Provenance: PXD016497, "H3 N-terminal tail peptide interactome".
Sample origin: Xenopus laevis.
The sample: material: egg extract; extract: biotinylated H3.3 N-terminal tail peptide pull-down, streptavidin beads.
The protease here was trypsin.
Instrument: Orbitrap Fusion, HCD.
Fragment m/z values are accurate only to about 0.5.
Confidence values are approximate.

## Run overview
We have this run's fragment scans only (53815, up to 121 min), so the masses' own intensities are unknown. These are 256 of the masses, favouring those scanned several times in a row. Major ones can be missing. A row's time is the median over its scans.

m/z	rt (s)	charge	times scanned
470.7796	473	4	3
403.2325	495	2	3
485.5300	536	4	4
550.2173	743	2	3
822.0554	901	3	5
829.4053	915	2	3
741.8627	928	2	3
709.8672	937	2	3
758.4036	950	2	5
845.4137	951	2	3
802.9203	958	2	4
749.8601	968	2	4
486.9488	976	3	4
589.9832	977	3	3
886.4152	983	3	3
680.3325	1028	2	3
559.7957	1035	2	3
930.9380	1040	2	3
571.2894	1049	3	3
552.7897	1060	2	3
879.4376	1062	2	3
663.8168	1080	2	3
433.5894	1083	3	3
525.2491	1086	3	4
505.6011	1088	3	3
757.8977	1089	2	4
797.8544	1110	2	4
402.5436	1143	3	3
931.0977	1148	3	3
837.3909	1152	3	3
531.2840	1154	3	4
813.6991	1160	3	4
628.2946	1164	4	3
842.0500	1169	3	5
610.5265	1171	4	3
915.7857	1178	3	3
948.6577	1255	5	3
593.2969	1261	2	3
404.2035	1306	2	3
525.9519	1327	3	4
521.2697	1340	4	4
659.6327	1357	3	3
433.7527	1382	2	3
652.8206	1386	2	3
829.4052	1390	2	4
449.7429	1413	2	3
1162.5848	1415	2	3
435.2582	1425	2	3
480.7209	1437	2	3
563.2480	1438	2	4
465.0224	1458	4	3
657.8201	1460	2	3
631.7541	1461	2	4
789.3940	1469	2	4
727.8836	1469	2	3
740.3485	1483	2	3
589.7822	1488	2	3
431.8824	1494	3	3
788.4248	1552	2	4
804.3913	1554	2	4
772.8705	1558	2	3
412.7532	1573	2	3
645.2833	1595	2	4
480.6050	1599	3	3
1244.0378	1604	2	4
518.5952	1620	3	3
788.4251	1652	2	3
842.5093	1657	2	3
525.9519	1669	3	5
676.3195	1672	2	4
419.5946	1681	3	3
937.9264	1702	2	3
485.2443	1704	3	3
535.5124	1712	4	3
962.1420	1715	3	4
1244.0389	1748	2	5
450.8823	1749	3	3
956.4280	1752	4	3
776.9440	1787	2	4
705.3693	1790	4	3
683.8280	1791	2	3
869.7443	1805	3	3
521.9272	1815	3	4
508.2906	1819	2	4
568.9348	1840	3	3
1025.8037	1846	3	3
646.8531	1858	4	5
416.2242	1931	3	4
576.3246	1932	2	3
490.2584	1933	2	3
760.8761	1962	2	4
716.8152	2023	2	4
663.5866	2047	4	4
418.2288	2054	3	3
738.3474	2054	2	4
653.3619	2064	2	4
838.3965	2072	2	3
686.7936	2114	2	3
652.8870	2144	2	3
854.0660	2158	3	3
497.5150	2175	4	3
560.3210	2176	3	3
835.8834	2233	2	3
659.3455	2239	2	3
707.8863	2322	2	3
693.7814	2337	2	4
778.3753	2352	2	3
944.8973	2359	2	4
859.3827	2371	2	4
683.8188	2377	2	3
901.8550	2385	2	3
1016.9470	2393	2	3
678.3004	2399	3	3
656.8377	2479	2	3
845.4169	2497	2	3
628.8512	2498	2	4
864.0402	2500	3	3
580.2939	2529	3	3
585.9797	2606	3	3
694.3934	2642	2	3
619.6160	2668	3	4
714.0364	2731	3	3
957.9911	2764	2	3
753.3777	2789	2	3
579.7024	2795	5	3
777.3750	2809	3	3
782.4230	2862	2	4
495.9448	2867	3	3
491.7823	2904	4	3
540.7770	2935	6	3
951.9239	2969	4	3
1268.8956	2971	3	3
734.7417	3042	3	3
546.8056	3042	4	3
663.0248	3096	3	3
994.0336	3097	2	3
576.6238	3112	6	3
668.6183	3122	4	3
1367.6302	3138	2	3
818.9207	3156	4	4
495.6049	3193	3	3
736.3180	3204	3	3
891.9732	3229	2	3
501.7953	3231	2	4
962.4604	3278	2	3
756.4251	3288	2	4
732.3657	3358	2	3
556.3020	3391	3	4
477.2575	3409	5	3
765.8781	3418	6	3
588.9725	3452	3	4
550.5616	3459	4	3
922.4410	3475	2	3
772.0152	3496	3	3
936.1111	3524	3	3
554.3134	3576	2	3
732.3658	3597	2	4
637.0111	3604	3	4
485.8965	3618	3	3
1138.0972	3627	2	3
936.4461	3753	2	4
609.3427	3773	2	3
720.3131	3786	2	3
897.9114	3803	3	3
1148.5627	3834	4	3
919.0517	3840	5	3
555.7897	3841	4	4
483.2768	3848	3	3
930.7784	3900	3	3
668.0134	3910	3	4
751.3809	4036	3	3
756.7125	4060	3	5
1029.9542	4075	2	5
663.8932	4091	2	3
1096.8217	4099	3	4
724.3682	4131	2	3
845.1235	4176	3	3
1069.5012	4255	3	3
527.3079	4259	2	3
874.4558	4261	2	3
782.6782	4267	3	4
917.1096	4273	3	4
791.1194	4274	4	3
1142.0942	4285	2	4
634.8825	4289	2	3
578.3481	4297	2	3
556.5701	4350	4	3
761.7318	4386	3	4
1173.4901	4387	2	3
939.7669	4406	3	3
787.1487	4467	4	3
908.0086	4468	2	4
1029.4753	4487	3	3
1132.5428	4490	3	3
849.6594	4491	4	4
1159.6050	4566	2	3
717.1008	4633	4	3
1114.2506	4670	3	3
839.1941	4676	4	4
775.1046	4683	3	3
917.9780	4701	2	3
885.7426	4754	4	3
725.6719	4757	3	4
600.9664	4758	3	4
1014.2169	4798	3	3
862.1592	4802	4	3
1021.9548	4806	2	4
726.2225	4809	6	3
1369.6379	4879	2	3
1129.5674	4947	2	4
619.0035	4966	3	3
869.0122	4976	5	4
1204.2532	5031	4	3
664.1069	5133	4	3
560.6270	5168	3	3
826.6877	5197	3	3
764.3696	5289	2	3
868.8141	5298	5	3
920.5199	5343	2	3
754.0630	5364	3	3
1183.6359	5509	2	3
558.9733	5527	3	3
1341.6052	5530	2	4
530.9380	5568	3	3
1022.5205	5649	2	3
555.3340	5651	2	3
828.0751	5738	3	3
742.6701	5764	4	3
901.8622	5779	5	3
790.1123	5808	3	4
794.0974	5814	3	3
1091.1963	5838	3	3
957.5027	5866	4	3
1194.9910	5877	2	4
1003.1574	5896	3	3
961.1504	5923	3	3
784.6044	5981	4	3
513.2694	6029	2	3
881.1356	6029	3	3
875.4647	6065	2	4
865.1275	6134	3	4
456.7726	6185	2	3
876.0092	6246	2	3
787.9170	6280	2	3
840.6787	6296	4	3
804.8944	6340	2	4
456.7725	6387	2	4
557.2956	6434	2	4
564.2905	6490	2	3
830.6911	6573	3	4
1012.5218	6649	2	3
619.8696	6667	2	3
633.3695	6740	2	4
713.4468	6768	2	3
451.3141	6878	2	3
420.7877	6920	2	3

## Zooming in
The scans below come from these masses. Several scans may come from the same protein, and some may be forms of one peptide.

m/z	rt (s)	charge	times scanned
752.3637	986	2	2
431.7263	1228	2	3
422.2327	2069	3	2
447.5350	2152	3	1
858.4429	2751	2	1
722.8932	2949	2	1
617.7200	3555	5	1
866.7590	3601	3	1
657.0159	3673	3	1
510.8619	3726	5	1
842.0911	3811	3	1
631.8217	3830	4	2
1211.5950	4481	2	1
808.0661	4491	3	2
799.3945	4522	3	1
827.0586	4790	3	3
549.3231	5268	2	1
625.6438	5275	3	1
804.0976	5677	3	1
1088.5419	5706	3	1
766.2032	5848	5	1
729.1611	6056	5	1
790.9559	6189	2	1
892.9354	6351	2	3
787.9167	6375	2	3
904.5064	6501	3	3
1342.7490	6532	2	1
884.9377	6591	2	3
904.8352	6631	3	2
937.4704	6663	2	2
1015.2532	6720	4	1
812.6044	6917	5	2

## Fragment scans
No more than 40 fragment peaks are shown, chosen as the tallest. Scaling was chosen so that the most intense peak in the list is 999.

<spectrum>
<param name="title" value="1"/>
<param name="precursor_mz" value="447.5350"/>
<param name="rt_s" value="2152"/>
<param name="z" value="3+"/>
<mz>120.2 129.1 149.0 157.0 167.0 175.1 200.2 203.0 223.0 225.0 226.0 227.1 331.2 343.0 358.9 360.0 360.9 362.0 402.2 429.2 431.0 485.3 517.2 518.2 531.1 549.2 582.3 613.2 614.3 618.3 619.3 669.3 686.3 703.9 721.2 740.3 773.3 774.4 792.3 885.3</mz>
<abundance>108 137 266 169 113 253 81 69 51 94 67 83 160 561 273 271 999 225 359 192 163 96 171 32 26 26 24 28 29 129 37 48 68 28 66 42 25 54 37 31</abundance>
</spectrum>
Potential peptides:
- SDFAQACTDAGVR, 0.99
Source protein: Pyruvate carboxylase (LOC108715122, A0A1L8GCZ4)
Interpreted peaks:
| m/z | ion |
|---|---|
| 120.2 | immonium F |
| 157.0 | y1-H2O |
| 175.1 | y1 |
| 203.0 | b2 |
| 331.2 | y3 |
| 360.9 | y7++ |
| 402.2 | y4 |
| 517.2 | y5 |
| 518.2 | y5 isotope |
| 531.1 | b5-H2O |
| 549.2 | b5 |
| 618.3 | y6 |
| 619.3 | y6 isotope |
| 721.2 | y7 |
| 774.4 | y8-H2O |
| 792.3 | y8 |

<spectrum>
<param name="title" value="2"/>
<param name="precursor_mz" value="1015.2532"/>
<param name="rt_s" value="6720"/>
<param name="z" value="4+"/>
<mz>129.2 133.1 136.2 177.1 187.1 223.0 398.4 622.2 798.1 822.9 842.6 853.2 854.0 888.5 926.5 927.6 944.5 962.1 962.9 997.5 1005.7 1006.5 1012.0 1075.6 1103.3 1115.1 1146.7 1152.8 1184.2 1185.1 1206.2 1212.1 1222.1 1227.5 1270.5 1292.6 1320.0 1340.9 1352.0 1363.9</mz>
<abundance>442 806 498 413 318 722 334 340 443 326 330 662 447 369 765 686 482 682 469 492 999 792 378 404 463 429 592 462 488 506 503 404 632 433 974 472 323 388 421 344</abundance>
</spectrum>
Potential peptides:
- SYEELEENYTRAYSEALSAFGNGALFVEKFIEKPR, 0.90
Source protein: Pyruvate carboxylase (LOC108715122, A0A1L8GCZ4)
Interpreted peaks:
| m/z | ion |
|---|---|
| 136.2 | immonium Y |
| 223.0 | a2 |
| 622.2 | b5 |
| 853.2 | y15++ |
| 926.5 | y16++ |
| 962.1 | y17++ |
| 1005.7 | y18++ |
| 1184.2 | y31+++ |
| 1292.6 | y10 |

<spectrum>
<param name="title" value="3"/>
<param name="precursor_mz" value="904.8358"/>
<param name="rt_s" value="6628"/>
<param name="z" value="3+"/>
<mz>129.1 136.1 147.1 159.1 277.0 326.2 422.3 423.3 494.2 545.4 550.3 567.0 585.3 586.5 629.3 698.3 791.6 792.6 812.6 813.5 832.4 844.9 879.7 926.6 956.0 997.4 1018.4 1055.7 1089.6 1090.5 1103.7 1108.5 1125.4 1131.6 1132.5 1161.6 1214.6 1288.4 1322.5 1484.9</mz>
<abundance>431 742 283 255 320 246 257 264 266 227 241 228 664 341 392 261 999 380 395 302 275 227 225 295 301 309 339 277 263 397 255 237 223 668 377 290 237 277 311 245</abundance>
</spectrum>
Potential peptides:
- ADEAYLIGKGLPPVQAYLN(deam)IPDIIK, 0.90
Source protein: Pyruvate carboxylase (LOC108715122, A0A1L8GCZ4)
Interpreted peaks:
| m/z | ion |
|---|---|
| 129.1 | y1-H2O |
| 136.1 | immonium Y |
| 147.1 | y1 |
| 159.1 | a2 |
| 545.4 | y9++ |
| 550.3 | b5 |
| 585.3 | y5 |
| 586.5 | y5 isotope |
| 698.3 | y6 |
| 791.6 | y14++ |
| 812.6 | b16++ |
| 926.6 | y8 |
| 1018.4 | b10 |
| 1055.7 | b20-H2O++ |
| 1089.6 | y9 |
| 1131.6 | b11 |
| 1132.5 | b11 isotope |
| 1161.6 | b22-H2O++ |
| 1484.9 | y13 |

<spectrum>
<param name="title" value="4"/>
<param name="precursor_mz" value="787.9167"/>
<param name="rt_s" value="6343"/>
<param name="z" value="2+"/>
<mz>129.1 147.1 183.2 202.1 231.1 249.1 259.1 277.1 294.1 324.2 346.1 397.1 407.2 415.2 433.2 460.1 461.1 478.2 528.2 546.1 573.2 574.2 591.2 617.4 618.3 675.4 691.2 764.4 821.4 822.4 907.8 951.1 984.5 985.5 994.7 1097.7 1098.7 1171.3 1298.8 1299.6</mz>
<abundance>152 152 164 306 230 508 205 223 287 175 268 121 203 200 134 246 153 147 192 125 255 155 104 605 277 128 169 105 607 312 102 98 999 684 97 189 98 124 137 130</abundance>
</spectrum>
Potential peptides:
- EFSNIYGFPIIFK, 0.99
Source protein: Pyruvate carboxylase (LOC108715122, A0A1L8GCZ4)
Interpreted peaks:
| m/z | ion |
|---|---|
| 129.1 | y1-H2O |
| 147.1 | y1 |
| 249.1 | a2 |
| 259.1 | b2-H2O |
| 277.1 | b2 |
| 294.1 | y2 |
| 346.1 | b3-H2O |
| 407.2 | y3 |
| 460.1 | b4-H2O |
| 478.2 | b4 |
| 573.2 | b5-H2O |
| 591.2 | b5 |
| 617.4 | y5 |
| 618.3 | y5 isotope |
| 764.4 | y6 |
| 821.4 | y7 |
| 822.4 | y7 isotope |
| 984.5 | y8 |
| 985.5 | y8 isotope |
| 1097.7 | y9 |
| 1098.7 | y9 isotope |
| 1298.8 | y11 |
| 1299.6 | y11 isotope |

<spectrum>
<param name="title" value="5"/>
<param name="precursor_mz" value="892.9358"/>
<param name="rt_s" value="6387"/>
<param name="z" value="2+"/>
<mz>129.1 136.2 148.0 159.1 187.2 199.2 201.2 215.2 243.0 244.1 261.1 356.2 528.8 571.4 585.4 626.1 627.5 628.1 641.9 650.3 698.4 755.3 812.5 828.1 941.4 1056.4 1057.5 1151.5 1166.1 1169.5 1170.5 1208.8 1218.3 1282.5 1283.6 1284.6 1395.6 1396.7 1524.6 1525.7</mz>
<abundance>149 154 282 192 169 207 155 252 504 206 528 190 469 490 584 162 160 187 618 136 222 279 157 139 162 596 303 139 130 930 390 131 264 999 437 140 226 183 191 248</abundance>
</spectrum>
Potential peptides:
- LDM(ox)HLEGEDLLLEIE, 0.99
Source protein: a variant or close relative of Pyruvate carboxylase (LOC108715122, A0A1L8GCZ4)
Interpreted peaks:
| m/z | ion |
|---|---|
| 148.0 | y1 |
| 201.2 | a2 |
| 261.1 | y2 |
| 528.8 | b9++ |
| 585.4 | b10++ |
| 626.1 | b5 |
| 641.9 | b11++ |
| 698.4 | b12++ |
| 755.3 | b6 |
| 941.4 | b8 |
| 1056.4 | b9 |
| 1057.5 | b9 isotope |
| 1151.5 | b10-H2O |
| 1169.5 | b10 |
| 1170.5 | b10 isotope |
| 1282.5 | b11 |
| 1283.6 | b11 isotope |
| 1395.6 | b12 |
| 1396.7 | b12 isotope |
| 1524.6 | b13 |

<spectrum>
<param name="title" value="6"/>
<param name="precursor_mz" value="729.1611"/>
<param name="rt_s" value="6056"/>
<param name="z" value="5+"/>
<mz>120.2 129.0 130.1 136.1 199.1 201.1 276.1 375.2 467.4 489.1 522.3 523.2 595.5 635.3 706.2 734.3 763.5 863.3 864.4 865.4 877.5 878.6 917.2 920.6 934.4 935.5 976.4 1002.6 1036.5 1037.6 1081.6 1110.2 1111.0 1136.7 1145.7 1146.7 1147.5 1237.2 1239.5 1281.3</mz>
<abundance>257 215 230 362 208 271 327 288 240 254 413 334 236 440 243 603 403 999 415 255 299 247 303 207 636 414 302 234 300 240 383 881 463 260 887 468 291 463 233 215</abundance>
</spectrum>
Potential peptides:
- VVRSYEELEENYTRAYSEALSAFGNGALFVEK, 0.99
Source protein: Pyruvate carboxylase (LOC108715122, A0A1L8GCZ4)
Interpreted peaks:
| m/z | ion |
|---|---|
| 120.2 | immonium F |
| 129.0 | y1-H2O |
| 130.1 | y1-NH3 |
| 136.1 | immonium Y |
| 199.1 | b2 |
| 276.1 | y2 |
| 375.2 | y3 |
| 489.1 | b8++ |
| 522.3 | y4 |
| 635.3 | y5 |
| 706.2 | y6 |
| 734.3 | b6 |
| 763.5 | y7 |
| 863.3 | b7 |
| 864.4 | b7 isotope |
| 877.5 | y8 |
| 920.6 | b15++ |
| 934.4 | y9 |
| 935.5 | y9 isotope |
| 976.4 | b8 |
| 1036.5 | b17-H2O++ |
| 1081.6 | y10 |
| 1110.2 | b18++ |
| 1136.7 | b19-H2O++ |
| 1145.7 | b19++ |
| 1239.5 | y12 |
| 1281.3 | b22++ |

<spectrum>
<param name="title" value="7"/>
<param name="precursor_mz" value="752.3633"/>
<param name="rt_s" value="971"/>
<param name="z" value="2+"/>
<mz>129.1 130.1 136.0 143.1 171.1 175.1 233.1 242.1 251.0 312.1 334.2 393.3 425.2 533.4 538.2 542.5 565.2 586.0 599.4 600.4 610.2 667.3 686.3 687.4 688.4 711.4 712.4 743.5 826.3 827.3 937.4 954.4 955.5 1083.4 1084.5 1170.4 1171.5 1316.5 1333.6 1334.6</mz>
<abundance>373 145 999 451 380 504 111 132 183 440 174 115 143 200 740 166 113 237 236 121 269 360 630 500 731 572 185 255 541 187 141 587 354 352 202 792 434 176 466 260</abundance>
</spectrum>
Potential peptides:
- AVYSEQDTGQIHR, 0.99
Source protein: Pyruvate carboxylase (LOC108715122, A0A1L8GCZ4)
Interpreted peaks:
| m/z | ion |
|---|---|
| 136.0 | immonium Y |
| 143.1 | a2 |
| 171.1 | b2 |
| 175.1 | y1 |
| 312.1 | y2 |
| 334.2 | b3 |
| 393.3 | a4 |
| 425.2 | y3 |
| 533.4 | y9-H2O++ |
| 542.5 | y9++ |
| 586.0 | y10++ |
| 610.2 | y5 |
| 667.3 | y11++ |
| 711.4 | y6 |
| 712.4 | y6 isotope |
| 743.5 | precursor-H2O++ |
| 826.3 | y7 |
| 827.3 | y7 isotope |
| 937.4 | y8-NH3 |
| 954.4 | y8 |
| 955.5 | y8 isotope |
| 1083.4 | y9 |
| 1084.5 | y9 isotope |
| 1170.4 | y10 |
| 1171.5 | y10 isotope |
| 1316.5 | y11-NH3 |
| 1333.6 | y11 |
| 1334.6 | y11 isotope |

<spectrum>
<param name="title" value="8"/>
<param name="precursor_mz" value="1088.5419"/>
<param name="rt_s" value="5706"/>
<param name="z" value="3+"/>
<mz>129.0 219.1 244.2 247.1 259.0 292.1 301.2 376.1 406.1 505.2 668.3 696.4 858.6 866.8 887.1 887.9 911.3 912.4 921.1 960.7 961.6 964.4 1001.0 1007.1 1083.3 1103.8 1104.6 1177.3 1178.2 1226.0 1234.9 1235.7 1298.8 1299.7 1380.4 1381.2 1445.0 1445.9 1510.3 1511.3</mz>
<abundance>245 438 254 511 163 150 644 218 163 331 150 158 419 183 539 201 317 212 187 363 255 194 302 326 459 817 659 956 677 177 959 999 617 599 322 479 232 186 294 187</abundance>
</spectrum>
Potential peptides:
- VFEEYKDFGTQFGPVECLNTRLFLEGPK, 0.90
Source protein: a variant or close relative of Pyruvate carboxylase (LOC108715122, A0A1L8GCZ4)
Interpreted peaks:
| m/z | ion |
|---|---|
| 129.0 | y1-H2O |
| 219.1 | a2 |
| 244.2 | y2 |
| 247.1 | b2 |
| 301.2 | y3 |
| 376.1 | b3 |
| 505.2 | b4 |
| 668.3 | b5 |
| 858.6 | y15++ |
| 887.1 | y16++ |
| 911.3 | b7 |
| 912.4 | b7 isotope |
| 960.7 | y17++ |
| 1103.8 | y20++ |
| 1177.3 | y21++ |
| 1226.0 | y22-NH3++ or y22-H2O++ |
| 1234.9 | y22++ |
| 1298.8 | y23++ |
| 1380.4 | y24++ |
| 1445.0 | y25++ |

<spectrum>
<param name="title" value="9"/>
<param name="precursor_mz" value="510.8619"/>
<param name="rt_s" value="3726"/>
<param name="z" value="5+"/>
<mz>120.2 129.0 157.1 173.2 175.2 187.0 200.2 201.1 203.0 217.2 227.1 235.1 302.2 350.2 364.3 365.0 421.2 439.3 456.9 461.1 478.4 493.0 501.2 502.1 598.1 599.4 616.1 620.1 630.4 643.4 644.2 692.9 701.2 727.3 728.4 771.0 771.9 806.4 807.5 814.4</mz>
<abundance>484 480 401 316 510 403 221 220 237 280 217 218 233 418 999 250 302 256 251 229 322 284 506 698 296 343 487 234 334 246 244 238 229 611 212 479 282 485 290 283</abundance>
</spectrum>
Potential peptides:
- SDFAQACTDAGVRFIGPSPEVVRK, 0.90
Source protein: Pyruvate carboxylase (LOC108715122, A0A1L8GCZ4)
Interpreted peaks:
| m/z | ion |
|---|---|
| 120.2 | immonium F |
| 129.0 | y1-H2O |
| 175.2 | a2 |
| 203.0 | b2 |
| 350.2 | b3 |
| 364.3 | y6++ |
| 421.2 | b4 |
| 501.2 | y4 |
| 620.1 | b6 |
| 630.4 | y5 |
| 692.9 | y12++ |
| 727.3 | y6 |
| 728.4 | y6 isotope |
| 771.0 | y14++ |
| 806.4 | y15++ |
| 814.4 | y7 |

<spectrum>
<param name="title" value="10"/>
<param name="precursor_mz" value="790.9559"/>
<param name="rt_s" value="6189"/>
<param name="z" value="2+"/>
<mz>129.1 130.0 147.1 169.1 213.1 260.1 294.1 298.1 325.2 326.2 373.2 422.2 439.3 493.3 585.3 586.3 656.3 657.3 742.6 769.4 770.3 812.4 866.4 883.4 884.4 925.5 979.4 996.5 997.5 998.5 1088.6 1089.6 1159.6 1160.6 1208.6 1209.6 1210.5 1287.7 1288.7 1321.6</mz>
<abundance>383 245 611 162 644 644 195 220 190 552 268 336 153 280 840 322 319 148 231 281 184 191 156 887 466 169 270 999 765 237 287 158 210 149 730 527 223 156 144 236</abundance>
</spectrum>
Potential peptides:
- PPVQAYLNIPDIIK, 0.99
Source protein: Pyruvate carboxylase (LOC108715122, A0A1L8GCZ4)
Interpreted peaks:
| m/z | ion |
|---|---|
| 129.1 | y1-H2O |
| 147.1 | y1 |
| 260.1 | y2 |
| 294.1 | b3 |
| 373.2 | y3 |
| 422.2 | b4 |
| 493.3 | b5 |
| 585.3 | y5 |
| 586.3 | y5 isotope |
| 656.3 | b6 |
| 657.3 | b6 isotope |
| 742.6 | y13++ |
| 769.4 | b7 |
| 812.4 | y7 |
| 866.4 | b8-NH3 |
| 883.4 | b8 |
| 884.4 | b8 isotope |
| 925.5 | y8 |
| 979.4 | b9-NH3 |
| 996.5 | b9 |
| 997.5 | b9 isotope |
| 1088.6 | y9 |
| 1089.6 | y9 isotope |
| 1159.6 | y10 |
| 1160.6 | y10 isotope |
| 1208.6 | b11 |
| 1209.6 | b11 isotope |
| 1287.7 | y11 |
| 1288.7 | y11 isotope |
| 1321.6 | b12 |

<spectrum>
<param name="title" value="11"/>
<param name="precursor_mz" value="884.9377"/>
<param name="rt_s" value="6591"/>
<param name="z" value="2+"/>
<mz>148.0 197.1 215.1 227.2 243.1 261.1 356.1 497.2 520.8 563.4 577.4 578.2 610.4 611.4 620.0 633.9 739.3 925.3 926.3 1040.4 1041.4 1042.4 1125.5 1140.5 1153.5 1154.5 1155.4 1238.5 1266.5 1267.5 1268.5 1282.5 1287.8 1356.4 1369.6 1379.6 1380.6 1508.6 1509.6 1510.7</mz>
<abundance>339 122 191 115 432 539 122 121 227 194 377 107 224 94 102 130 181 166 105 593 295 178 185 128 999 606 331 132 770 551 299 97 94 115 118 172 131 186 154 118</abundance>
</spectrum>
Relative to scan 5, this peptide measures about 16.00 Da lighter. The peaks in common include scan 5's y1 and y2. Moved by the same mass, divided by the ion's charge: that scan's b5 to 610.4, b6 to 739.3, b8 to 925.3, b9 to 1040.4, b9++ to 520.8.
Potential peptides:
- LDMHLEGEDLLLEIE, 0.99
Source protein: a variant or close relative of Pyruvate carboxylase (LOC108715122, A0A1L8GCZ4)
Interpreted peaks:
| m/z | ion |
|---|---|
| 148.0 | y1 |
| 243.1 | y2-H2O |
| 261.1 | y2 |
| 497.2 | b4 |
| 520.8 | b9++ |
| 577.4 | b10++ |
| 610.4 | b5 |
| 611.4 | b5 isotope |
| 633.9 | b11++ |
| 739.3 | b6 |
| 925.3 | b8 |
| 926.3 | b8 isotope |
| 1040.4 | b9 |
| 1041.4 | b9 isotope |
| 1125.5 | a10 |
| 1153.5 | b10 |
| 1154.5 | b10 isotope |
| 1238.5 | a11 |
| 1266.5 | b11 |
| 1267.5 | b11 isotope |
| 1379.6 | b12 |
| 1380.6 | b12 isotope |
| 1508.6 | b13 |
| 1509.6 | b13 isotope |

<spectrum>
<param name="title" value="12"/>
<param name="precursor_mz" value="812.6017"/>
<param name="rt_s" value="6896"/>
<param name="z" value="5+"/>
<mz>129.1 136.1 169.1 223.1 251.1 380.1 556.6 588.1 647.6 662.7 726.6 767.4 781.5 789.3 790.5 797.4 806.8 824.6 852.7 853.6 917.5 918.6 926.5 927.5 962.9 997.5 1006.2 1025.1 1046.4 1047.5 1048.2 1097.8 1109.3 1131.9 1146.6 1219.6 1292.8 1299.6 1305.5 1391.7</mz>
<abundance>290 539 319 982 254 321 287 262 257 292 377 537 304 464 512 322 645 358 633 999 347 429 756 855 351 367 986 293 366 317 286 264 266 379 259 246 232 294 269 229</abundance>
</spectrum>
Potential peptides:
- SYEELEENYTRAYSEALSAFGN(deam)GALFVEKFIEKPR, 0.35
- SYEELEENYTRAYSEALSAFGNGALFVEKFIEKPR isolated at M+1, 0.05
Source protein: Pyruvate carboxylase (LOC108715122, A0A1L8GCZ4), if the peptide is right
Interpreted peaks (top candidate):
| m/z | ion |
|---|---|
| 136.1 | immonium Y |
| 223.1 | a2 |
| 251.1 | b2 |
| 380.1 | b3 |
| 767.4 | y13++ |
| 789.3 | y6 |
| 853.6 | y15++ |
| 917.5 | y7 |
| 962.9 | y17++ |
| 1006.2 | y18++ |
| 1025.1 | b17++ |
| 1046.4 | y8 |
| 1097.8 | y20++ or y29-H2O+++ |
| 1146.6 | y30+++ |
| 1292.8 | y10 |

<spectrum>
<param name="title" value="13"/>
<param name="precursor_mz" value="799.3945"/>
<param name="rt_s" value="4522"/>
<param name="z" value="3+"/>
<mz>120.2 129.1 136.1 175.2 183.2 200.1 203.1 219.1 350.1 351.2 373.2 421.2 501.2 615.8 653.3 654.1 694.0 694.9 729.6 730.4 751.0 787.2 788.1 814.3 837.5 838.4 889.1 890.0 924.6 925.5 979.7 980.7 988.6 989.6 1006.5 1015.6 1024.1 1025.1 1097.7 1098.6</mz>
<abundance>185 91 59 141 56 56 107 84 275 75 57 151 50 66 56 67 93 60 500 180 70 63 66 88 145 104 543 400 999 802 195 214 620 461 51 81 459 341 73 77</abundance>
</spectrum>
Compared with scan 1, the neutral mass is about 1055.58 Da heavier. Shared peaks include that scan's b2 and y1. Moved by the same mass, divided by the ion's charge: that scan's y7++ to 889.1 (y17++ here).
Potential peptides:
- SDFAQACTDAGVRFIGPSAEVVR, 0.99
Source protein: a variant or close relative of Pyruvate carboxylase (LOC108715122, A0A1L8GCZ4)
Interpreted peaks:
| m/z | ion |
|---|---|
| 120.2 | immonium F |
| 175.2 | y1 |
| 203.1 | b2 |
| 350.1 | b3 |
| 351.2 | b3 isotope |
| 373.2 | y3 |
| 421.2 | b4 |
| 615.8 | y11++ |
| 694.0 | y13++ |
| 729.6 | y14++ |
| 787.2 | y15++ |
| 814.3 | y8 |
| 837.5 | y16++ |
| 889.1 | y17++ |
| 924.6 | y18++ |
| 979.7 | y19-H2O++ |
| 988.6 | y19++ |
| 1024.1 | y20++ |
| 1097.7 | y21++ |

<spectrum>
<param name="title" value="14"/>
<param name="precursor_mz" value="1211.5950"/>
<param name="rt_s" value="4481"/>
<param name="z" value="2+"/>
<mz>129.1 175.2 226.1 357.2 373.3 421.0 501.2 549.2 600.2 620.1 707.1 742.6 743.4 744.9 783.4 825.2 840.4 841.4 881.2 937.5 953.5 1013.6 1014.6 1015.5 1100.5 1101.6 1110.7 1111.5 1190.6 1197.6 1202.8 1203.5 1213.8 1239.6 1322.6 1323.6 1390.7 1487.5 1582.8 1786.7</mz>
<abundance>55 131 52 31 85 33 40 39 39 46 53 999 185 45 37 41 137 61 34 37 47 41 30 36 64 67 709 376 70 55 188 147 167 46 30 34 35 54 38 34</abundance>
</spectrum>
Compared with scan 9, this peptide measures about 128.10 Da lighter. Recurring here: that scan's b4. Shifted by that mass, divided by the ion's charge: scan 9's y4 to 373.3 (y3 here), y14++ to 707.1 (y13++ here), y15++ to 742.6 (y14++ here).
Potential peptides:
- SDFAQACTDAGVRFIGPSPEVVR, 0.99
Source protein: Pyruvate carboxylase (LOC108715122, A0A1L8GCZ4)
Interpreted peaks:
| m/z | ion |
|---|---|
| 175.2 | y1 |
| 373.3 | y3 |
| 421.0 | b4 |
| 549.2 | b5 |
| 707.1 | y13++ |
| 742.6 | y14++ |
| 783.4 | y7 |
| 840.4 | y8 |
| 841.4 | y8 isotope |
| 937.5 | y18++ |
| 953.5 | y9 |
| 1100.5 | y10 |
| 1101.6 | y21-H2O++ |
| 1110.7 | y21++ |
| 1202.8 | precursor-H2O++ |
| 1203.5 | precursor-NH3++ |
| 1239.6 | y11-NH3 |
| 1322.6 | b13 |
| 1582.8 | b15 |

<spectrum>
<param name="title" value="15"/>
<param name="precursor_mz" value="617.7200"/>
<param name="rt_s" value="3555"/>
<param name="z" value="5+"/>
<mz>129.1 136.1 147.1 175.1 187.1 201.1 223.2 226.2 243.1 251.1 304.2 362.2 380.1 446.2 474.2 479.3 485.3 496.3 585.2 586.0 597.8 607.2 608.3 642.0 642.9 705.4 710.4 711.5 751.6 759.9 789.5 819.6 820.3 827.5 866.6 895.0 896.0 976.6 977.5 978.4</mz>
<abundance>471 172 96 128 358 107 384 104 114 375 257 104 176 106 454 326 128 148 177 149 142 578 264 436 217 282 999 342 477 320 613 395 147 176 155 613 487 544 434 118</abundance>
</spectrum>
Potential peptides:
- HIEVQILGDKYGNVVHLYERDCSIQR, 0.99
Source protein: Pyruvate carboxylase (LOC108715122, A0A1L8GCZ4)
Interpreted peaks:
| m/z | ion |
|---|---|
| 136.1 | immonium Y |
| 175.1 | y1 |
| 223.2 | a2 |
| 251.1 | b2 |
| 304.2 | b5++ |
| 362.2 | b3-H2O |
| 380.1 | b3 |
| 446.2 | b8++ |
| 479.3 | b4 |
| 485.3 | y4-H2O |
| 585.2 | y9++ |
| 607.2 | b5 |
| 608.3 | b5 isotope |
| 642.0 | y10++ |
| 710.4 | y11++ |
| 751.6 | y19+++ |
| 759.9 | y12++ |
| 866.6 | y14++ |
| 895.0 | y15++ |
| 976.6 | y16++ |

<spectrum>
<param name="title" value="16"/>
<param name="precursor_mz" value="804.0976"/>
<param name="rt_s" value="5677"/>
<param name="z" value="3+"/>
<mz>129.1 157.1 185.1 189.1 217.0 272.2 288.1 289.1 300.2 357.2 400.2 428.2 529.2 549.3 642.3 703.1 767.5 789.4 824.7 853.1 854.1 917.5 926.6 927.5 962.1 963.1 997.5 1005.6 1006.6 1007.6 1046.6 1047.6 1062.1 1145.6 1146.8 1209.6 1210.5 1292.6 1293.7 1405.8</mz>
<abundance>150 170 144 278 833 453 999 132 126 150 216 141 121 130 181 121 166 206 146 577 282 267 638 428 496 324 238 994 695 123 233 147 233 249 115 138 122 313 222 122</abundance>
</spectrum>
Compared with scan 2, the neutral mass is about 1647.71 Da lighter. The peaks in common include scan 2's y10, y15++, y16++, y17++ and y18++.
Potential peptides:
- SEALSAFGNGALFVEKFIEKPR, 0.99
Source protein: Pyruvate carboxylase (LOC108715122, A0A1L8GCZ4)
Interpreted peaks:
| m/z | ion |
|---|---|
| 157.1 | y1-H2O |
| 189.1 | a2 |
| 217.0 | b2 |
| 272.2 | y2 |
| 288.1 | b3 |
| 400.2 | y3 |
| 529.2 | y4 |
| 642.3 | y5 |
| 767.5 | y13++ |
| 789.4 | y6 |
| 824.7 | y14++ |
| 853.1 | y15++ |
| 917.5 | y7 |
| 926.6 | y16++ |
| 962.1 | y17++ |
| 1005.6 | y18++ |
| 1046.6 | y8 |
| 1047.6 | y8 isotope |
| 1062.1 | y19++ |
| 1145.6 | y9 |
| 1146.8 | y9 isotope |
| 1292.6 | y10 |
| 1293.7 | y10 isotope |
| 1405.8 | y11 |

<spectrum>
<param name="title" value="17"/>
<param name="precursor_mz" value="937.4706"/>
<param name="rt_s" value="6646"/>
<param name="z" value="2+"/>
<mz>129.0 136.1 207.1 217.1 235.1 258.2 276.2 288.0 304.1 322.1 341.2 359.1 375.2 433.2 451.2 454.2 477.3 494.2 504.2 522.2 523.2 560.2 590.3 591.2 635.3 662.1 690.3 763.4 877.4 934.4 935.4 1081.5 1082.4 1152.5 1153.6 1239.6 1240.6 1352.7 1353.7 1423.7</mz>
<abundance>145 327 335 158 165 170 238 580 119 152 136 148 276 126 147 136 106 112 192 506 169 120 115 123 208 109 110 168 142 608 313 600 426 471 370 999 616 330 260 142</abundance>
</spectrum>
Against scan 6, this peptide measures about 1767.84 Da lighter. Recurring here: scan 6's y2, y3, y7, y8, y9, y10 and y12.
Potential peptides:
- AYSEALSAFGNGALFVEK, 0.99
Source protein: Pyruvate carboxylase (LOC108715122, A0A1L8GCZ4)
Interpreted peaks:
| m/z | ion |
|---|---|
| 129.0 | y1-H2O |
| 136.1 | immonium Y |
| 207.1 | a2 |
| 217.1 | b2-H2O |
| 235.1 | b2 |
| 258.2 | y2-H2O |
| 276.2 | y2 |
| 304.1 | b3-H2O |
| 322.1 | b3 |
| 375.2 | y3 |
| 433.2 | b4-H2O |
| 451.2 | b4 |
| 494.2 | a5 |
| 504.2 | b5-H2O |
| 522.2 | b5 or y4 |
| 635.3 | b6 or y5 |
| 763.4 | y7 |
| 877.4 | y8 |
| 934.4 | y9 |
| 935.4 | y9 isotope |
| 1081.5 | y10 |
| 1082.4 | y10 isotope |
| 1152.5 | y11 |
| 1153.6 | y11 isotope |
| 1239.6 | y12 |
| 1240.6 | y12 isotope |
| 1352.7 | y13 |
| 1353.7 | y13 isotope |
| 1423.7 | y14 |

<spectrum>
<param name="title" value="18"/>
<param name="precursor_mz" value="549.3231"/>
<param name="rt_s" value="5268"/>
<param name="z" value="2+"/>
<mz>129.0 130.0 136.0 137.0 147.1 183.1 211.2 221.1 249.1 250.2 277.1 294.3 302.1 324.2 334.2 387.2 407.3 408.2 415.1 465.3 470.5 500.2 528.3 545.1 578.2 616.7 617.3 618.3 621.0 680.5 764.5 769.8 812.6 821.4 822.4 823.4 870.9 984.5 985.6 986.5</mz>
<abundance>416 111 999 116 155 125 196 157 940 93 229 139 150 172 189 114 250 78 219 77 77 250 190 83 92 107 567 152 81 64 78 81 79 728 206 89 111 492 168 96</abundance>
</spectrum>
Relative to scan 4, the neutral mass is about 477.19 Da lighter. The peaks in common include scan 4's y1, y3, y5, y6, y7 and y8.
Potential peptides:
- IYGFPIIFK, 0.99
Source protein: Pyruvate carboxylase (LOC108715122, A0A1L8GCZ4)
Interpreted peaks:
| m/z | ion |
|---|---|
| 129.0 | y1-H2O |
| 136.0 | immonium Y |
| 147.1 | y1 |
| 249.1 | a2 |
| 277.1 | b2 |
| 334.2 | b3 |
| 407.3 | y3 |
| 408.2 | y3 isotope |
| 578.2 | b5 |
| 617.3 | y5 |
| 618.3 | y5 isotope |
| 764.5 | y6 |
| 821.4 | y7 |
| 822.4 | y7 isotope |
| 984.5 | y8 |
| 985.6 | y8 isotope |

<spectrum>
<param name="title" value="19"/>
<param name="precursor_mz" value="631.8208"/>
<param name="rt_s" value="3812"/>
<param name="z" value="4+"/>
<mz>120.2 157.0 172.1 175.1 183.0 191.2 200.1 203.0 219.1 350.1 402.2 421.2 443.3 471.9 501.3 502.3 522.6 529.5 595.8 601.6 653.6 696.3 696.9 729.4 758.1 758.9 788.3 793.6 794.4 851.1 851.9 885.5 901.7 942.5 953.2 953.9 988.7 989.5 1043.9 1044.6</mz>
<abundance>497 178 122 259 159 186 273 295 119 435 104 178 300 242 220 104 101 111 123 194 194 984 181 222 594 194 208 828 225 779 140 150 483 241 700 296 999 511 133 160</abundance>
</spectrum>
Compared with scan 13, this peptide measures about 128.09 Da heavier. The peaks in common include scan 13's b2, b3 and b4. Shifted by that mass, divided by the ion's charge: scan 13's y3 to 501.3 (y4 here), y8 to 942.5 (y9 here), y13++ to 758.1 (y14++ here), y14++ to 793.6 (y15++ here), y15++ to 851.1 (y16++ here).
Potential peptides:
- SDFAQACTDAGVRFIGPSAEVVRK, 0.99
Source protein: a variant or close relative of Pyruvate carboxylase (LOC108715122, A0A1L8GCZ4)
Interpreted peaks:
| m/z | ion |
|---|---|
| 120.2 | immonium F |
| 175.1 | a2 |
| 203.0 | b2 |
| 350.1 | b3 |
| 402.2 | y3 |
| 421.2 | b4 |
| 443.3 | y8++ |
| 471.9 | y9++ |
| 501.3 | y4 |
| 529.5 | y15+++ |
| 729.4 | y13++ |
| 758.1 | y14++ |
| 788.3 | y7 |
| 793.6 | y15++ |
| 851.1 | y16++ |
| 885.5 | y8 |
| 901.7 | y17++ |
| 942.5 | y9 |
| 953.2 | y18++ |
| 988.7 | y19++ |

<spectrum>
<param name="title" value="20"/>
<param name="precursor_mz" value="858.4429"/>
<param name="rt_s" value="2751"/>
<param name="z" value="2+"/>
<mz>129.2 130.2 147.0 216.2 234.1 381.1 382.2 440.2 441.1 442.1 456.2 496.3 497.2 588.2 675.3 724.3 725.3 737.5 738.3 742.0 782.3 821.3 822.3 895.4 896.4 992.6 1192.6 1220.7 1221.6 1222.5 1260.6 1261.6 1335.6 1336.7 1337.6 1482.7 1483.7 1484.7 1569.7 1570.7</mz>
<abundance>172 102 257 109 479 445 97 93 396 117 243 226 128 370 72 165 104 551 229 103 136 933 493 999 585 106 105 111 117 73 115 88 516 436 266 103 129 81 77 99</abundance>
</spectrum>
Potential peptides:
- IEGRPGATLPPMDFSK, 0.99
Source protein: a variant or close relative of Pyruvate carboxylase (LOC108715122, A0A1L8GCZ4)
Interpreted peaks:
| m/z | ion |
|---|---|
| 129.2 | y1-H2O |
| 147.0 | y1 |
| 216.2 | y2-H2O |
| 234.1 | y2 |
| 381.1 | y3 |
| 382.2 | y3 isotope |
| 456.2 | b4 |
| 496.3 | y4 |
| 724.3 | y6 |
| 737.5 | y14++ |
| 742.0 | b14++ |
| 782.3 | b8 |
| 821.3 | y7 |
| 822.3 | y7 isotope |
| 895.4 | b9 |
| 896.4 | b9 isotope |
| 992.6 | b10 |
| 1192.6 | a12 |
| 1220.7 | b12 |
| 1260.6 | y12 |
| 1261.6 | y12 isotope |
| 1335.6 | b13 |
| 1336.7 | b13 isotope |
| 1482.7 | b14 |
| 1569.7 | b15 |

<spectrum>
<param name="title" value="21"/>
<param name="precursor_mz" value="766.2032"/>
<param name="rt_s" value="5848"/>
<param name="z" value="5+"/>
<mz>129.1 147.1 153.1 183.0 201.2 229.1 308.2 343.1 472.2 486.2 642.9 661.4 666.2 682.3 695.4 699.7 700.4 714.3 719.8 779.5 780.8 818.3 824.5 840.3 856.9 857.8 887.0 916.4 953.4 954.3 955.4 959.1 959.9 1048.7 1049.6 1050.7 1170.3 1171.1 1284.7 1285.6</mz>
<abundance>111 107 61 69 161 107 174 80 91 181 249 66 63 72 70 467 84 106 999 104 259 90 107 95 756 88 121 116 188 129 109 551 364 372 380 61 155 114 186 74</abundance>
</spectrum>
Potential peptides:
- ASPSSVDPVIPPIPMNEPPPGFRDILLREGPEGFAK, 0.90
Source protein: a variant or close relative of Pyruvate carboxylase (LOC108715122, A0A1L8GCZ4)
Interpreted peaks:
| m/z | ion |
|---|---|
| 129.1 | y1-H2O or b3++ |
| 147.1 | y1 |
| 183.0 | y3++ |
| 201.2 | y2-NH3 |
| 343.1 | b4 |
| 699.7 | y19+++ |
| 780.8 | y21+++ |
| 824.5 | y22+++ |
| 840.3 | b9 |
| 856.9 | y23+++ |
| 953.4 | b10 |
| 954.3 | b10 isotope |
| 959.1 | y26+++ |
| 1048.7 | y19++ |
| 1170.3 | y21++ |

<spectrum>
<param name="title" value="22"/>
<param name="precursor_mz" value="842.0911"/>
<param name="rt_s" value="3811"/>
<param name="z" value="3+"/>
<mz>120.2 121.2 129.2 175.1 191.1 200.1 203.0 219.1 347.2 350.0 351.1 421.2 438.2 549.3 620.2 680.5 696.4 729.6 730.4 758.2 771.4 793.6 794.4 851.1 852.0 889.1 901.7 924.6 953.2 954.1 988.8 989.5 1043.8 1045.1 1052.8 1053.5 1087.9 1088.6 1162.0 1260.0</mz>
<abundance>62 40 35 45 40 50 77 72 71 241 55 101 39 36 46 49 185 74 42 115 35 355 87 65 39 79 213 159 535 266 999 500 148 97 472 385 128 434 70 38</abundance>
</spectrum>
The same neutral mass as scan 19, at another charge and at about the same time. Recurring here: that scan's b4, y13++, y14++, y15++, y16++, y17++, y18++ and y19++.
Potential peptides:
- SDFAQACTDAGVRFIGPSAEVVRK, 0.90
Source protein: a variant or close relative of Pyruvate carboxylase (LOC108715122, A0A1L8GCZ4)
Interpreted peaks:
| m/z | ion |
|---|---|
| 120.2 | immonium F |
| 129.2 | y1-H2O |
| 175.1 | a2 |
| 203.0 | b2 |
| 350.0 | b3 |
| 351.1 | b3 isotope |
| 421.2 | b4 |
| 549.3 | b5 |
| 620.2 | b6 |
| 696.4 | y20-H2O+++ or y20-NH3+++ |
| 729.6 | y13++ |
| 758.2 | y14++ |
| 771.4 | y7-NH3 |
| 793.6 | y15++ |
| 851.1 | y16++ |
| 901.7 | y17++ |
| 924.6 | y9-H2O |
| 953.2 | y18++ |
| 988.8 | y19++ |
| 1043.8 | y20-H2O++ or y20-NH3++ |
| 1052.8 | y20++ |
| 1087.9 | y21++ |
| 1162.0 | y22++ |

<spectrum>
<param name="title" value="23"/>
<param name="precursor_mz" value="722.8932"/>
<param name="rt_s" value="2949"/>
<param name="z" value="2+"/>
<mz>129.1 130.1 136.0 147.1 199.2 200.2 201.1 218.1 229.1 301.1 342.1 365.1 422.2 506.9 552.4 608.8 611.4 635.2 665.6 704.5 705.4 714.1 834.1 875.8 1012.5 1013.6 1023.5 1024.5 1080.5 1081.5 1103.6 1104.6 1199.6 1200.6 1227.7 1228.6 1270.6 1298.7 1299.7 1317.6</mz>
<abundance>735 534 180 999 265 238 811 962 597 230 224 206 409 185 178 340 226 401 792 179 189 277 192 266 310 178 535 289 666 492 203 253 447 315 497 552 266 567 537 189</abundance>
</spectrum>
Potential peptides:
- DILLREGPEGFAK, 0.99
Source protein: a variant or close relative of Pyruvate carboxylase (LOC108715122, A0A1L8GCZ4)
Interpreted peaks:
| m/z | ion |
|---|---|
| 129.1 | y1-H2O |
| 147.1 | y1 |
| 201.1 | a2 |
| 218.1 | y2 |
| 229.1 | b2 |
| 342.1 | b3 |
| 365.1 | y3 |
| 422.2 | y4 |
| 552.4 | y10++ |
| 608.8 | y11++ |
| 611.4 | b5 |
| 665.6 | y12++ |
| 705.4 | y7 |
| 714.1 | precursor-H2O++ |
| 834.1 | y8 |
| 1023.5 | b9 |
| 1024.5 | b9 isotope |
| 1080.5 | b10 |
| 1081.5 | b10 isotope |
| 1103.6 | y10 |
| 1227.7 | b11 |
| 1270.6 | a12 |
| 1298.7 | b12 |
| 1299.7 | b12 isotope |

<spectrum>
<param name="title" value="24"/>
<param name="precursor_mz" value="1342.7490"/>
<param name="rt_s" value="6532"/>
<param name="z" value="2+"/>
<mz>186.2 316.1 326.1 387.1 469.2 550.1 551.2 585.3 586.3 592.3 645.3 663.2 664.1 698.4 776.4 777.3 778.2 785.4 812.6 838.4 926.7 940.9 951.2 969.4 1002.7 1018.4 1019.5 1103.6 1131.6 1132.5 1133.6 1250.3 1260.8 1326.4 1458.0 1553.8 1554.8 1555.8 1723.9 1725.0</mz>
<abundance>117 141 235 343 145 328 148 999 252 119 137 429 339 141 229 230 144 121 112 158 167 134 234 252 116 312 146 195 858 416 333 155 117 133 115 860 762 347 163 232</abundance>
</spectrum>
Potential peptides:
- ADEAYLIGKGLPPVQAYLSIPDIIK, 0.99
Source protein: a variant or close relative of Pyruvate carboxylase (LOC108715122, A0A1L8GCZ4)
Interpreted peaks:
| m/z | ion |
|---|---|
| 316.1 | b3 |
| 387.1 | b4 |
| 550.1 | b5 |
| 551.2 | b5 isotope |
| 585.3 | y5 |
| 586.3 | y5 isotope |
| 645.3 | b6-H2O |
| 663.2 | b6 |
| 698.4 | y6 |
| 776.4 | b7 |
| 777.3 | y14++ or b15++ |
| 785.4 | y7 |
| 812.6 | b16++ |
| 926.7 | y17++ |
| 1002.7 | y19-H2O++ |
| 1018.4 | b10 |
| 1019.5 | b10 isotope |
| 1103.6 | a11 |
| 1131.6 | b11 |
| 1260.8 | y11 |
| 1553.8 | y14 |
| 1554.8 | y14 isotope |
| 1723.9 | y16 |

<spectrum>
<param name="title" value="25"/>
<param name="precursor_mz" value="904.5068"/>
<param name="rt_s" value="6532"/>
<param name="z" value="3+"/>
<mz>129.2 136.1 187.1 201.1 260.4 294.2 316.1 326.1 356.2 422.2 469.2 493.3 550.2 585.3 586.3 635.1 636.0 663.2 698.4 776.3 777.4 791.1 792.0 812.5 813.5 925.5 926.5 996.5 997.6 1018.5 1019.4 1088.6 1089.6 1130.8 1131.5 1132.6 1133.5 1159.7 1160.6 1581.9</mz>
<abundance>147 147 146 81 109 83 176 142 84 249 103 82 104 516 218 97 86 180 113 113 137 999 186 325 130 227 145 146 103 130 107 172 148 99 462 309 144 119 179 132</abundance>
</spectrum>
Against scan 3, this peptide measures about 0.99 Da lighter. Shared peaks include scan 3's b5, b10, b11, y5, y6 and y14++.
Potential peptides:
- ADEAYLIGKGLPPVQAYLNIPDIIK, 0.99
Source protein: Pyruvate carboxylase (LOC108715122, A0A1L8GCZ4)
Interpreted peaks:
| m/z | ion |
|---|---|
| 136.1 | immonium Y |
| 187.1 | b2 or y3++ |
| 316.1 | b3 |
| 356.2 | y3-NH3 |
| 550.2 | b5 |
| 585.3 | y5 |
| 586.3 | y5 isotope |
| 663.2 | b6 |
| 698.4 | y6 |
| 776.3 | b7 |
| 777.4 | b15++ |
| 791.1 | y14++ |
| 812.5 | b16++ or y7 |
| 925.5 | y8 |
| 926.5 | y8 isotope |
| 1018.5 | b10 |
| 1019.4 | b10 isotope |
| 1088.6 | y9 |
| 1089.6 | y9 isotope |
| 1131.5 | b11 |
| 1132.6 | b11 isotope |
| 1159.7 | y10 |

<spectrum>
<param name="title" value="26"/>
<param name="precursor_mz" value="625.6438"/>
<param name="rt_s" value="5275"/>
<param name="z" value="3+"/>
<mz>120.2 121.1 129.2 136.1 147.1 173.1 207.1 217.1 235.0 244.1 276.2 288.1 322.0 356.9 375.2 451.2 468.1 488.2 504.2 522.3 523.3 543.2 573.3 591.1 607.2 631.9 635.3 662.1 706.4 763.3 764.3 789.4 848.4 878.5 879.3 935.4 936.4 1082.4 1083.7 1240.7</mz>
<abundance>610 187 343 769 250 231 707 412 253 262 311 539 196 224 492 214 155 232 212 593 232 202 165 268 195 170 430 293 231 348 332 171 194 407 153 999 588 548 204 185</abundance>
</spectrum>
Compared with scan 17, the neutral mass is about 0.98 Da heavier. Shared peaks include scan 17's b2, b3, b4, y2, y3 and y7.
Potential peptides:
- AYSEALSAFGN(deam)GALFVEK, 0.95
Source protein: Pyruvate carboxylase (LOC108715122, A0A1L8GCZ4)
Interpreted peaks:
| m/z | ion |
|---|---|
| 120.2 | immonium F |
| 129.2 | y1-H2O |
| 136.1 | immonium Y |
| 147.1 | y1 |
| 207.1 | a2 |
| 217.1 | b2-H2O |
| 235.0 | b2 |
| 276.2 | y2 |
| 322.0 | b3 |
| 375.2 | y3 |
| 451.2 | b4 |
| 468.1 | y9++ |
| 504.2 | b5-H2O or y4-H2O |
| 522.3 | y4 |
| 523.3 | y4 isotope |
| 607.2 | a6 |
| 635.3 | y5 or b6 |
| 706.4 | y6 |
| 763.3 | y7 |
| 878.5 | y8 |
| 879.3 | y8 isotope |
| 935.4 | y9 |
| 936.4 | y9 isotope |
| 1082.4 | y10 |
| 1240.7 | y12 |

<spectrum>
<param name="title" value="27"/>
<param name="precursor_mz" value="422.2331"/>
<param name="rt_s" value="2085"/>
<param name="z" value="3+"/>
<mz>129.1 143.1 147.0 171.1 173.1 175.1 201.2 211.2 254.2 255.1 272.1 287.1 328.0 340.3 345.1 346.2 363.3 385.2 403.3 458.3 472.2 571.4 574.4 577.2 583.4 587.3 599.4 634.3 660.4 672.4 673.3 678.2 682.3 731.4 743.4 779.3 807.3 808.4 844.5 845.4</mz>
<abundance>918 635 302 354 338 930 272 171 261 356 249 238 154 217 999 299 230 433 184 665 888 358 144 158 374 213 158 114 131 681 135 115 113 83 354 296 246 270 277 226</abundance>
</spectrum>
Potential peptides:
- VFRACTELGIR, 0.99
Source protein: Pyruvate carboxylase (LOC108715122, A0A1L8GCZ4)
Interpreted peaks:
| m/z | ion |
|---|---|
| 173.1 | y3++ |
| 175.1 | y1 |
| 345.1 | y3 |
| 385.2 | b3-H2O |
| 403.3 | b3 |
| 458.3 | y4 |
| 574.4 | y10-H2O++ |
| 577.2 | b5 |
| 583.4 | y10++ |
| 587.3 | y5 |
| 660.4 | b6-H2O |
| 678.2 | b6 |
| 807.3 | b7 |

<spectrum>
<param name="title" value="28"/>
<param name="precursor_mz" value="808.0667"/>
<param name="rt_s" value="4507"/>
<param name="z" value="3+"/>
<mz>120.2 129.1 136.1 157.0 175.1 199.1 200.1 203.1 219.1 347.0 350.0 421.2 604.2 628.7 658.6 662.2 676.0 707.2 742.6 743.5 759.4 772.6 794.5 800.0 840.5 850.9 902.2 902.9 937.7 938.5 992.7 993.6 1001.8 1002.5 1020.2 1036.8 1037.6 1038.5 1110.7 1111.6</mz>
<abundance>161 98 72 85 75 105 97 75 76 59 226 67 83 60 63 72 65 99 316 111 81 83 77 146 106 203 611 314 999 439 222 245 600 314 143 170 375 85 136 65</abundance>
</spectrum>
Same neutral mass as scan 14, at another charge and at about the same time. Shared peaks include that scan's b4, y8, y13++, y14++, y18++ and y21++.
Potential peptides:
- SDFAQACTDAGVRFIGPSPEVVR, 0.99
Source protein: Pyruvate carboxylase (LOC108715122, A0A1L8GCZ4)
Interpreted peaks:
| m/z | ion |
|---|---|
| 120.2 | immonium F |
| 157.0 | y1-H2O |
| 203.1 | b2 |
| 350.0 | b3 |
| 421.2 | b4 |
| 628.7 | y11++ |
| 707.2 | y13++ |
| 742.6 | y14++ |
| 800.0 | y15++ |
| 840.5 | y8 |
| 850.9 | y16++ |
| 902.2 | y17++ |
| 937.7 | y18++ |
| 992.7 | y19-H2O++ |
| 1001.8 | y19++ |
| 1036.8 | y20++ |
| 1110.7 | y21++ |

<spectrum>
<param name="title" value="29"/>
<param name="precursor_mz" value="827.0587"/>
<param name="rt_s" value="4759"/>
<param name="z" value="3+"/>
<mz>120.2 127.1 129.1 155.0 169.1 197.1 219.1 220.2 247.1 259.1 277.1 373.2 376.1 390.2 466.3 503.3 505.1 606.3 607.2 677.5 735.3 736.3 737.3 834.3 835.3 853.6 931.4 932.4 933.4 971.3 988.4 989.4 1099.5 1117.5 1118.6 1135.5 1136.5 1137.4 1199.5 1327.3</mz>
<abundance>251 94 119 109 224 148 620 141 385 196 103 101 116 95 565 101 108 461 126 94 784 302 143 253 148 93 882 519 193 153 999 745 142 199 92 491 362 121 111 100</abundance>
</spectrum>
Relative to scan 8, this peptide measures about 784.45 Da lighter. The peaks in common include scan 8's b2, b3 and b4. Shifted by that mass, divided by the ion's charge: that scan's y15++ to 466.3 (y8++ here).
Potential peptides:
- VFEEYKDFGTQFGPVECLNTR, 0.99
Source protein: a variant or close relative of Pyruvate carboxylase (LOC108715122, A0A1L8GCZ4)
Interpreted peaks:
| m/z | ion |
|---|---|
| 120.2 | immonium F |
| 219.1 | a2 |
| 247.1 | b2 |
| 259.1 | y2-NH3 |
| 373.2 | y3-NH3 |
| 376.1 | b3 |
| 390.2 | y3 |
| 466.3 | y8++ |
| 503.3 | y4 |
| 505.1 | b4 |
| 606.3 | y5 |
| 607.2 | y5 isotope |
| 735.3 | y6 |
| 736.3 | y6 isotope |
| 834.3 | y7 |
| 835.3 | y7 isotope |
| 931.4 | y8 |
| 932.4 | y8 isotope |
| 988.4 | y9 |
| 989.4 | y9 isotope |
| 1117.5 | y19++ or y10-H2O |
| 1135.5 | y10 |
| 1136.5 | y10 isotope |
| 1199.5 | b10-NH3 |

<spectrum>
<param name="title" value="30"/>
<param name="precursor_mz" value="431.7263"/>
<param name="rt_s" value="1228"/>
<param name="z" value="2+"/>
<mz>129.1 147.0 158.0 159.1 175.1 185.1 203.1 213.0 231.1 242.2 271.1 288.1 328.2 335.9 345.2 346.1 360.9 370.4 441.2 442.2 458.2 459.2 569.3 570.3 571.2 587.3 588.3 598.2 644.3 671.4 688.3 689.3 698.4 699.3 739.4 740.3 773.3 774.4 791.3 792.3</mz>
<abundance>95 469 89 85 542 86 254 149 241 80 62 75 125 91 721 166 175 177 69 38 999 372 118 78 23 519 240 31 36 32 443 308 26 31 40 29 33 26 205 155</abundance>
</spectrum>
Against scan 27, the neutral mass is about 402.24 Da lighter. The peaks in common include scan 27's y1, y3, y4 and y5.
Potential peptides:
- ACTELGIR, 0.99
Source protein: Pyruvate carboxylase (LOC108715122, A0A1L8GCZ4)
Interpreted peaks:
| m/z | ion |
|---|---|
| 147.0 | a2 |
| 158.0 | y1-NH3 |
| 175.1 | y1 |
| 271.1 | y2-NH3 |
| 288.1 | y2 |
| 328.2 | y3-NH3 |
| 335.9 | y6-H2O++ |
| 345.2 | y3 |
| 441.2 | y4-NH3 |
| 458.2 | y4 |
| 459.2 | y4 isotope |
| 569.3 | y5-H2O |
| 587.3 | y5 |
| 588.3 | y5 isotope |
| 671.4 | y6-NH3 |
| 688.3 | y6 |
| 773.3 | y7-H2O |
| 791.3 | y7 |

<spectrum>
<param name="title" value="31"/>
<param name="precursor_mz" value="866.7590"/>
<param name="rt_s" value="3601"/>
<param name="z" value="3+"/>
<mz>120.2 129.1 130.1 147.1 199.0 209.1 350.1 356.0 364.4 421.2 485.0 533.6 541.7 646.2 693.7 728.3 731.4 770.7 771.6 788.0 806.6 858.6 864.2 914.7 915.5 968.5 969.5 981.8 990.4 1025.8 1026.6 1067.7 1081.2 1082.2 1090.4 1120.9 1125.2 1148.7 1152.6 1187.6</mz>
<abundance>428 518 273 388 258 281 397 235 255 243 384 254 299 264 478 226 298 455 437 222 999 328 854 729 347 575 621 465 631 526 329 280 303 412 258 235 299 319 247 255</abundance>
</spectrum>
Relative to scan 9, the neutral mass is about 47.98 Da heavier. Shared peaks include that scan's b3, b4, y6++, y14++ and y15++.
Potential peptides:
- SDFAQAC(triox)TDAGVRFIGPSPEVVRK, 0.90
Source protein: Pyruvate carboxylase (LOC108715122, A0A1L8GCZ4)
Interpreted peaks:
| m/z | ion |
|---|---|
| 120.2 | immonium F |
| 129.1 | y1-H2O |
| 147.1 | y1 |
| 350.1 | b3 |
| 364.4 | y6++ |
| 421.2 | b4 |
| 541.7 | y10++ |
| 770.7 | y14++ |
| 806.6 | y15++ |
| 864.2 | y16++ |
| 914.7 | y17++ |
| 968.5 | y9 |
| 990.4 | y18++ |
| 1025.8 | y19++ |
| 1090.4 | b21-NH3++ or b21-H2O++ |
| 1125.2 | y21++ |
| 1148.7 | b22++ |

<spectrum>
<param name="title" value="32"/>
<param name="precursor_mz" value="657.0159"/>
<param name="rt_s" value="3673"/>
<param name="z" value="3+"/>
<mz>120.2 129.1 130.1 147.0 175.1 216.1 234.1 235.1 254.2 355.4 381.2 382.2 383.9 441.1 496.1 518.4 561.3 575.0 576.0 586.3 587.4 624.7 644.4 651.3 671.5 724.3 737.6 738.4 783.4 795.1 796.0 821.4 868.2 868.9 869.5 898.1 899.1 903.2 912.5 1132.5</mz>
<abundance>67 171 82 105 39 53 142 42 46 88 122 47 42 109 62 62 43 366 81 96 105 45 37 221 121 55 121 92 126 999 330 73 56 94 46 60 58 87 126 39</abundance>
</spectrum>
Relative to scan 20, this peptide measures about 253.15 Da heavier. Recurring here: that scan's y1, y2, y3, y6 and y7. Shifted by that mass, divided by the ion's charge: scan 20's b14++ to 868.9 (b16++ here).
Potential peptides:
- PRIEGRPGATLPPMDFSK, 0.99
Source protein: a variant or close relative of Pyruvate carboxylase (LOC108715122, A0A1L8GCZ4)
Interpreted peaks:
| m/z | ion |
|---|---|
| 120.2 | immonium F |
| 129.1 | y1-H2O |
| 147.0 | y1 |
| 216.1 | y2-H2O |
| 234.1 | y2 |
| 254.2 | b2 |
| 355.4 | b6++ |
| 381.2 | y3 |
| 575.0 | b11++ |
| 624.7 | y17+++ |
| 651.3 | precursor-H2O+++ |
| 724.3 | y6 |
| 737.6 | y14++ or b14++ |
| 795.1 | b15++ |
| 821.4 | y7 |
| 868.9 | b16++ |
| 903.2 | b17-H2O++ |

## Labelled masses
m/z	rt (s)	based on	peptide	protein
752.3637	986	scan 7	AVYSEQDTGQIHR	Pyruvate carboxylase (A0A1L8GCZ4)
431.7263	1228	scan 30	ACTELGIR	Pyruvate carboxylase (A0A1L8GCZ4)
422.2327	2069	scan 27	VFRACTELGIR	Pyruvate carboxylase (A0A1L8GCZ4)
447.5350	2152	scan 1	SDFAQACTDAGVR	Pyruvate carboxylase (A0A1L8GCZ4)
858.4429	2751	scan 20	IEGRPGATLPPMDFSK	a variant or close relative of Pyruvate carboxylase (A0A1L8GCZ4)
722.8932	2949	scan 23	DILLREGPEGFAK	a variant or close relative of Pyruvate carboxylase (A0A1L8GCZ4)
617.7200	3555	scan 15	HIEVQILGDKYGNVVHLYERDCSIQR	Pyruvate carboxylase (A0A1L8GCZ4)
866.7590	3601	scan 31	SDFAQAC(triox)TDAGVRFIGPSPEVVRK	Pyruvate carboxylase (A0A1L8GCZ4)
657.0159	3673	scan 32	PRIEGRPGATLPPMDFSK	a variant or close relative of Pyruvate carboxylase (A0A1L8GCZ4)
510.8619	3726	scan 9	SDFAQACTDAGVRFIGPSPEVVRK	Pyruvate carboxylase (A0A1L8GCZ4)
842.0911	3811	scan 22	SDFAQACTDAGVRFIGPSAEVVRK	a variant or close relative of Pyruvate carboxylase (A0A1L8GCZ4)
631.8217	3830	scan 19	SDFAQACTDAGVRFIGPSAEVVRK	a variant or close relative of Pyruvate carboxylase (A0A1L8GCZ4)
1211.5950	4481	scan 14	SDFAQACTDAGVRFIGPSPEVVR	Pyruvate carboxylase (A0A1L8GCZ4)
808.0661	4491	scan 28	SDFAQACTDAGVRFIGPSPEVVR	Pyruvate carboxylase (A0A1L8GCZ4)
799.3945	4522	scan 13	SDFAQACTDAGVRFIGPSAEVVR	a variant or close relative of Pyruvate carboxylase (A0A1L8GCZ4)
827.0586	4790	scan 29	VFEEYKDFGTQFGPVECLNTR	a variant or close relative of Pyruvate carboxylase (A0A1L8GCZ4)
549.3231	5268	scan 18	IYGFPIIFK	Pyruvate carboxylase (A0A1L8GCZ4)
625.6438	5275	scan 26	AYSEALSAFGN(deam)GALFVEK	Pyruvate carboxylase (A0A1L8GCZ4)
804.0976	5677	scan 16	SEALSAFGNGALFVEKFIEKPR	Pyruvate carboxylase (A0A1L8GCZ4)
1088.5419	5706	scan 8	VFEEYKDFGTQFGPVECLNTRLFLEGPK	a variant or close relative of Pyruvate carboxylase (A0A1L8GCZ4)
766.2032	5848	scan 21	ASPSSVDPVIPPIPMNEPPPGFRDILLREGPEGFAK	a variant or close relative of Pyruvate carboxylase (A0A1L8GCZ4)
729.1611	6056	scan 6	VVRSYEELEENYTRAYSEALSAFGNGALFVEK	Pyruvate carboxylase (A0A1L8GCZ4)
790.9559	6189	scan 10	PPVQAYLNIPDIIK	Pyruvate carboxylase (A0A1L8GCZ4)
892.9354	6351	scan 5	LDM(ox)HLEGEDLLLEIE	a variant or close relative of Pyruvate carboxylase (A0A1L8GCZ4)
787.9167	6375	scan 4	EFSNIYGFPIIFK	Pyruvate carboxylase (A0A1L8GCZ4)
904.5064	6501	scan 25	ADEAYLIGKGLPPVQAYLNIPDIIK	Pyruvate carboxylase (A0A1L8GCZ4)
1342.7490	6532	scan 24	ADEAYLIGKGLPPVQAYLSIPDIIK	a variant or close relative of Pyruvate carboxylase (A0A1L8GCZ4)
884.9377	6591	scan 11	LDMHLEGEDLLLEIE	a variant or close relative of Pyruvate carboxylase (A0A1L8GCZ4)
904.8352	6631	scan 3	ADEAYLIGKGLPPVQAYLN(deam)IPDIIK	Pyruvate carboxylase (A0A1L8GCZ4)
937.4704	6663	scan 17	AYSEALSAFGNGALFVEK	Pyruvate carboxylase (A0A1L8GCZ4)
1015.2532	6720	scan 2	SYEELEENYTRAYSEALSAFGNGALFVEKFIEKPR	Pyruvate carboxylase (A0A1L8GCZ4)
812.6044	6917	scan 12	SYEELEENYTRAYSEALSAFGN(deam)GALFVEKFIEKPR (only a guess)	Pyruvate carboxylase (A0A1L8GCZ4), if the peptide is right

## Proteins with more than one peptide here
- Scans 1, 2, 3, 4, 5, 6, 7, 8, 9, 10, 11, 13, 14, 15, 16, 17, 18, 19, 20, 21, 22, 23, 24, 25, 26, 27, 28, 29, 30, 31 and 32: 25 peptides of Pyruvate carboxylase (LOC108715122, A0A1L8GCZ4) or of its close relatives. Scan 12 may belong here too.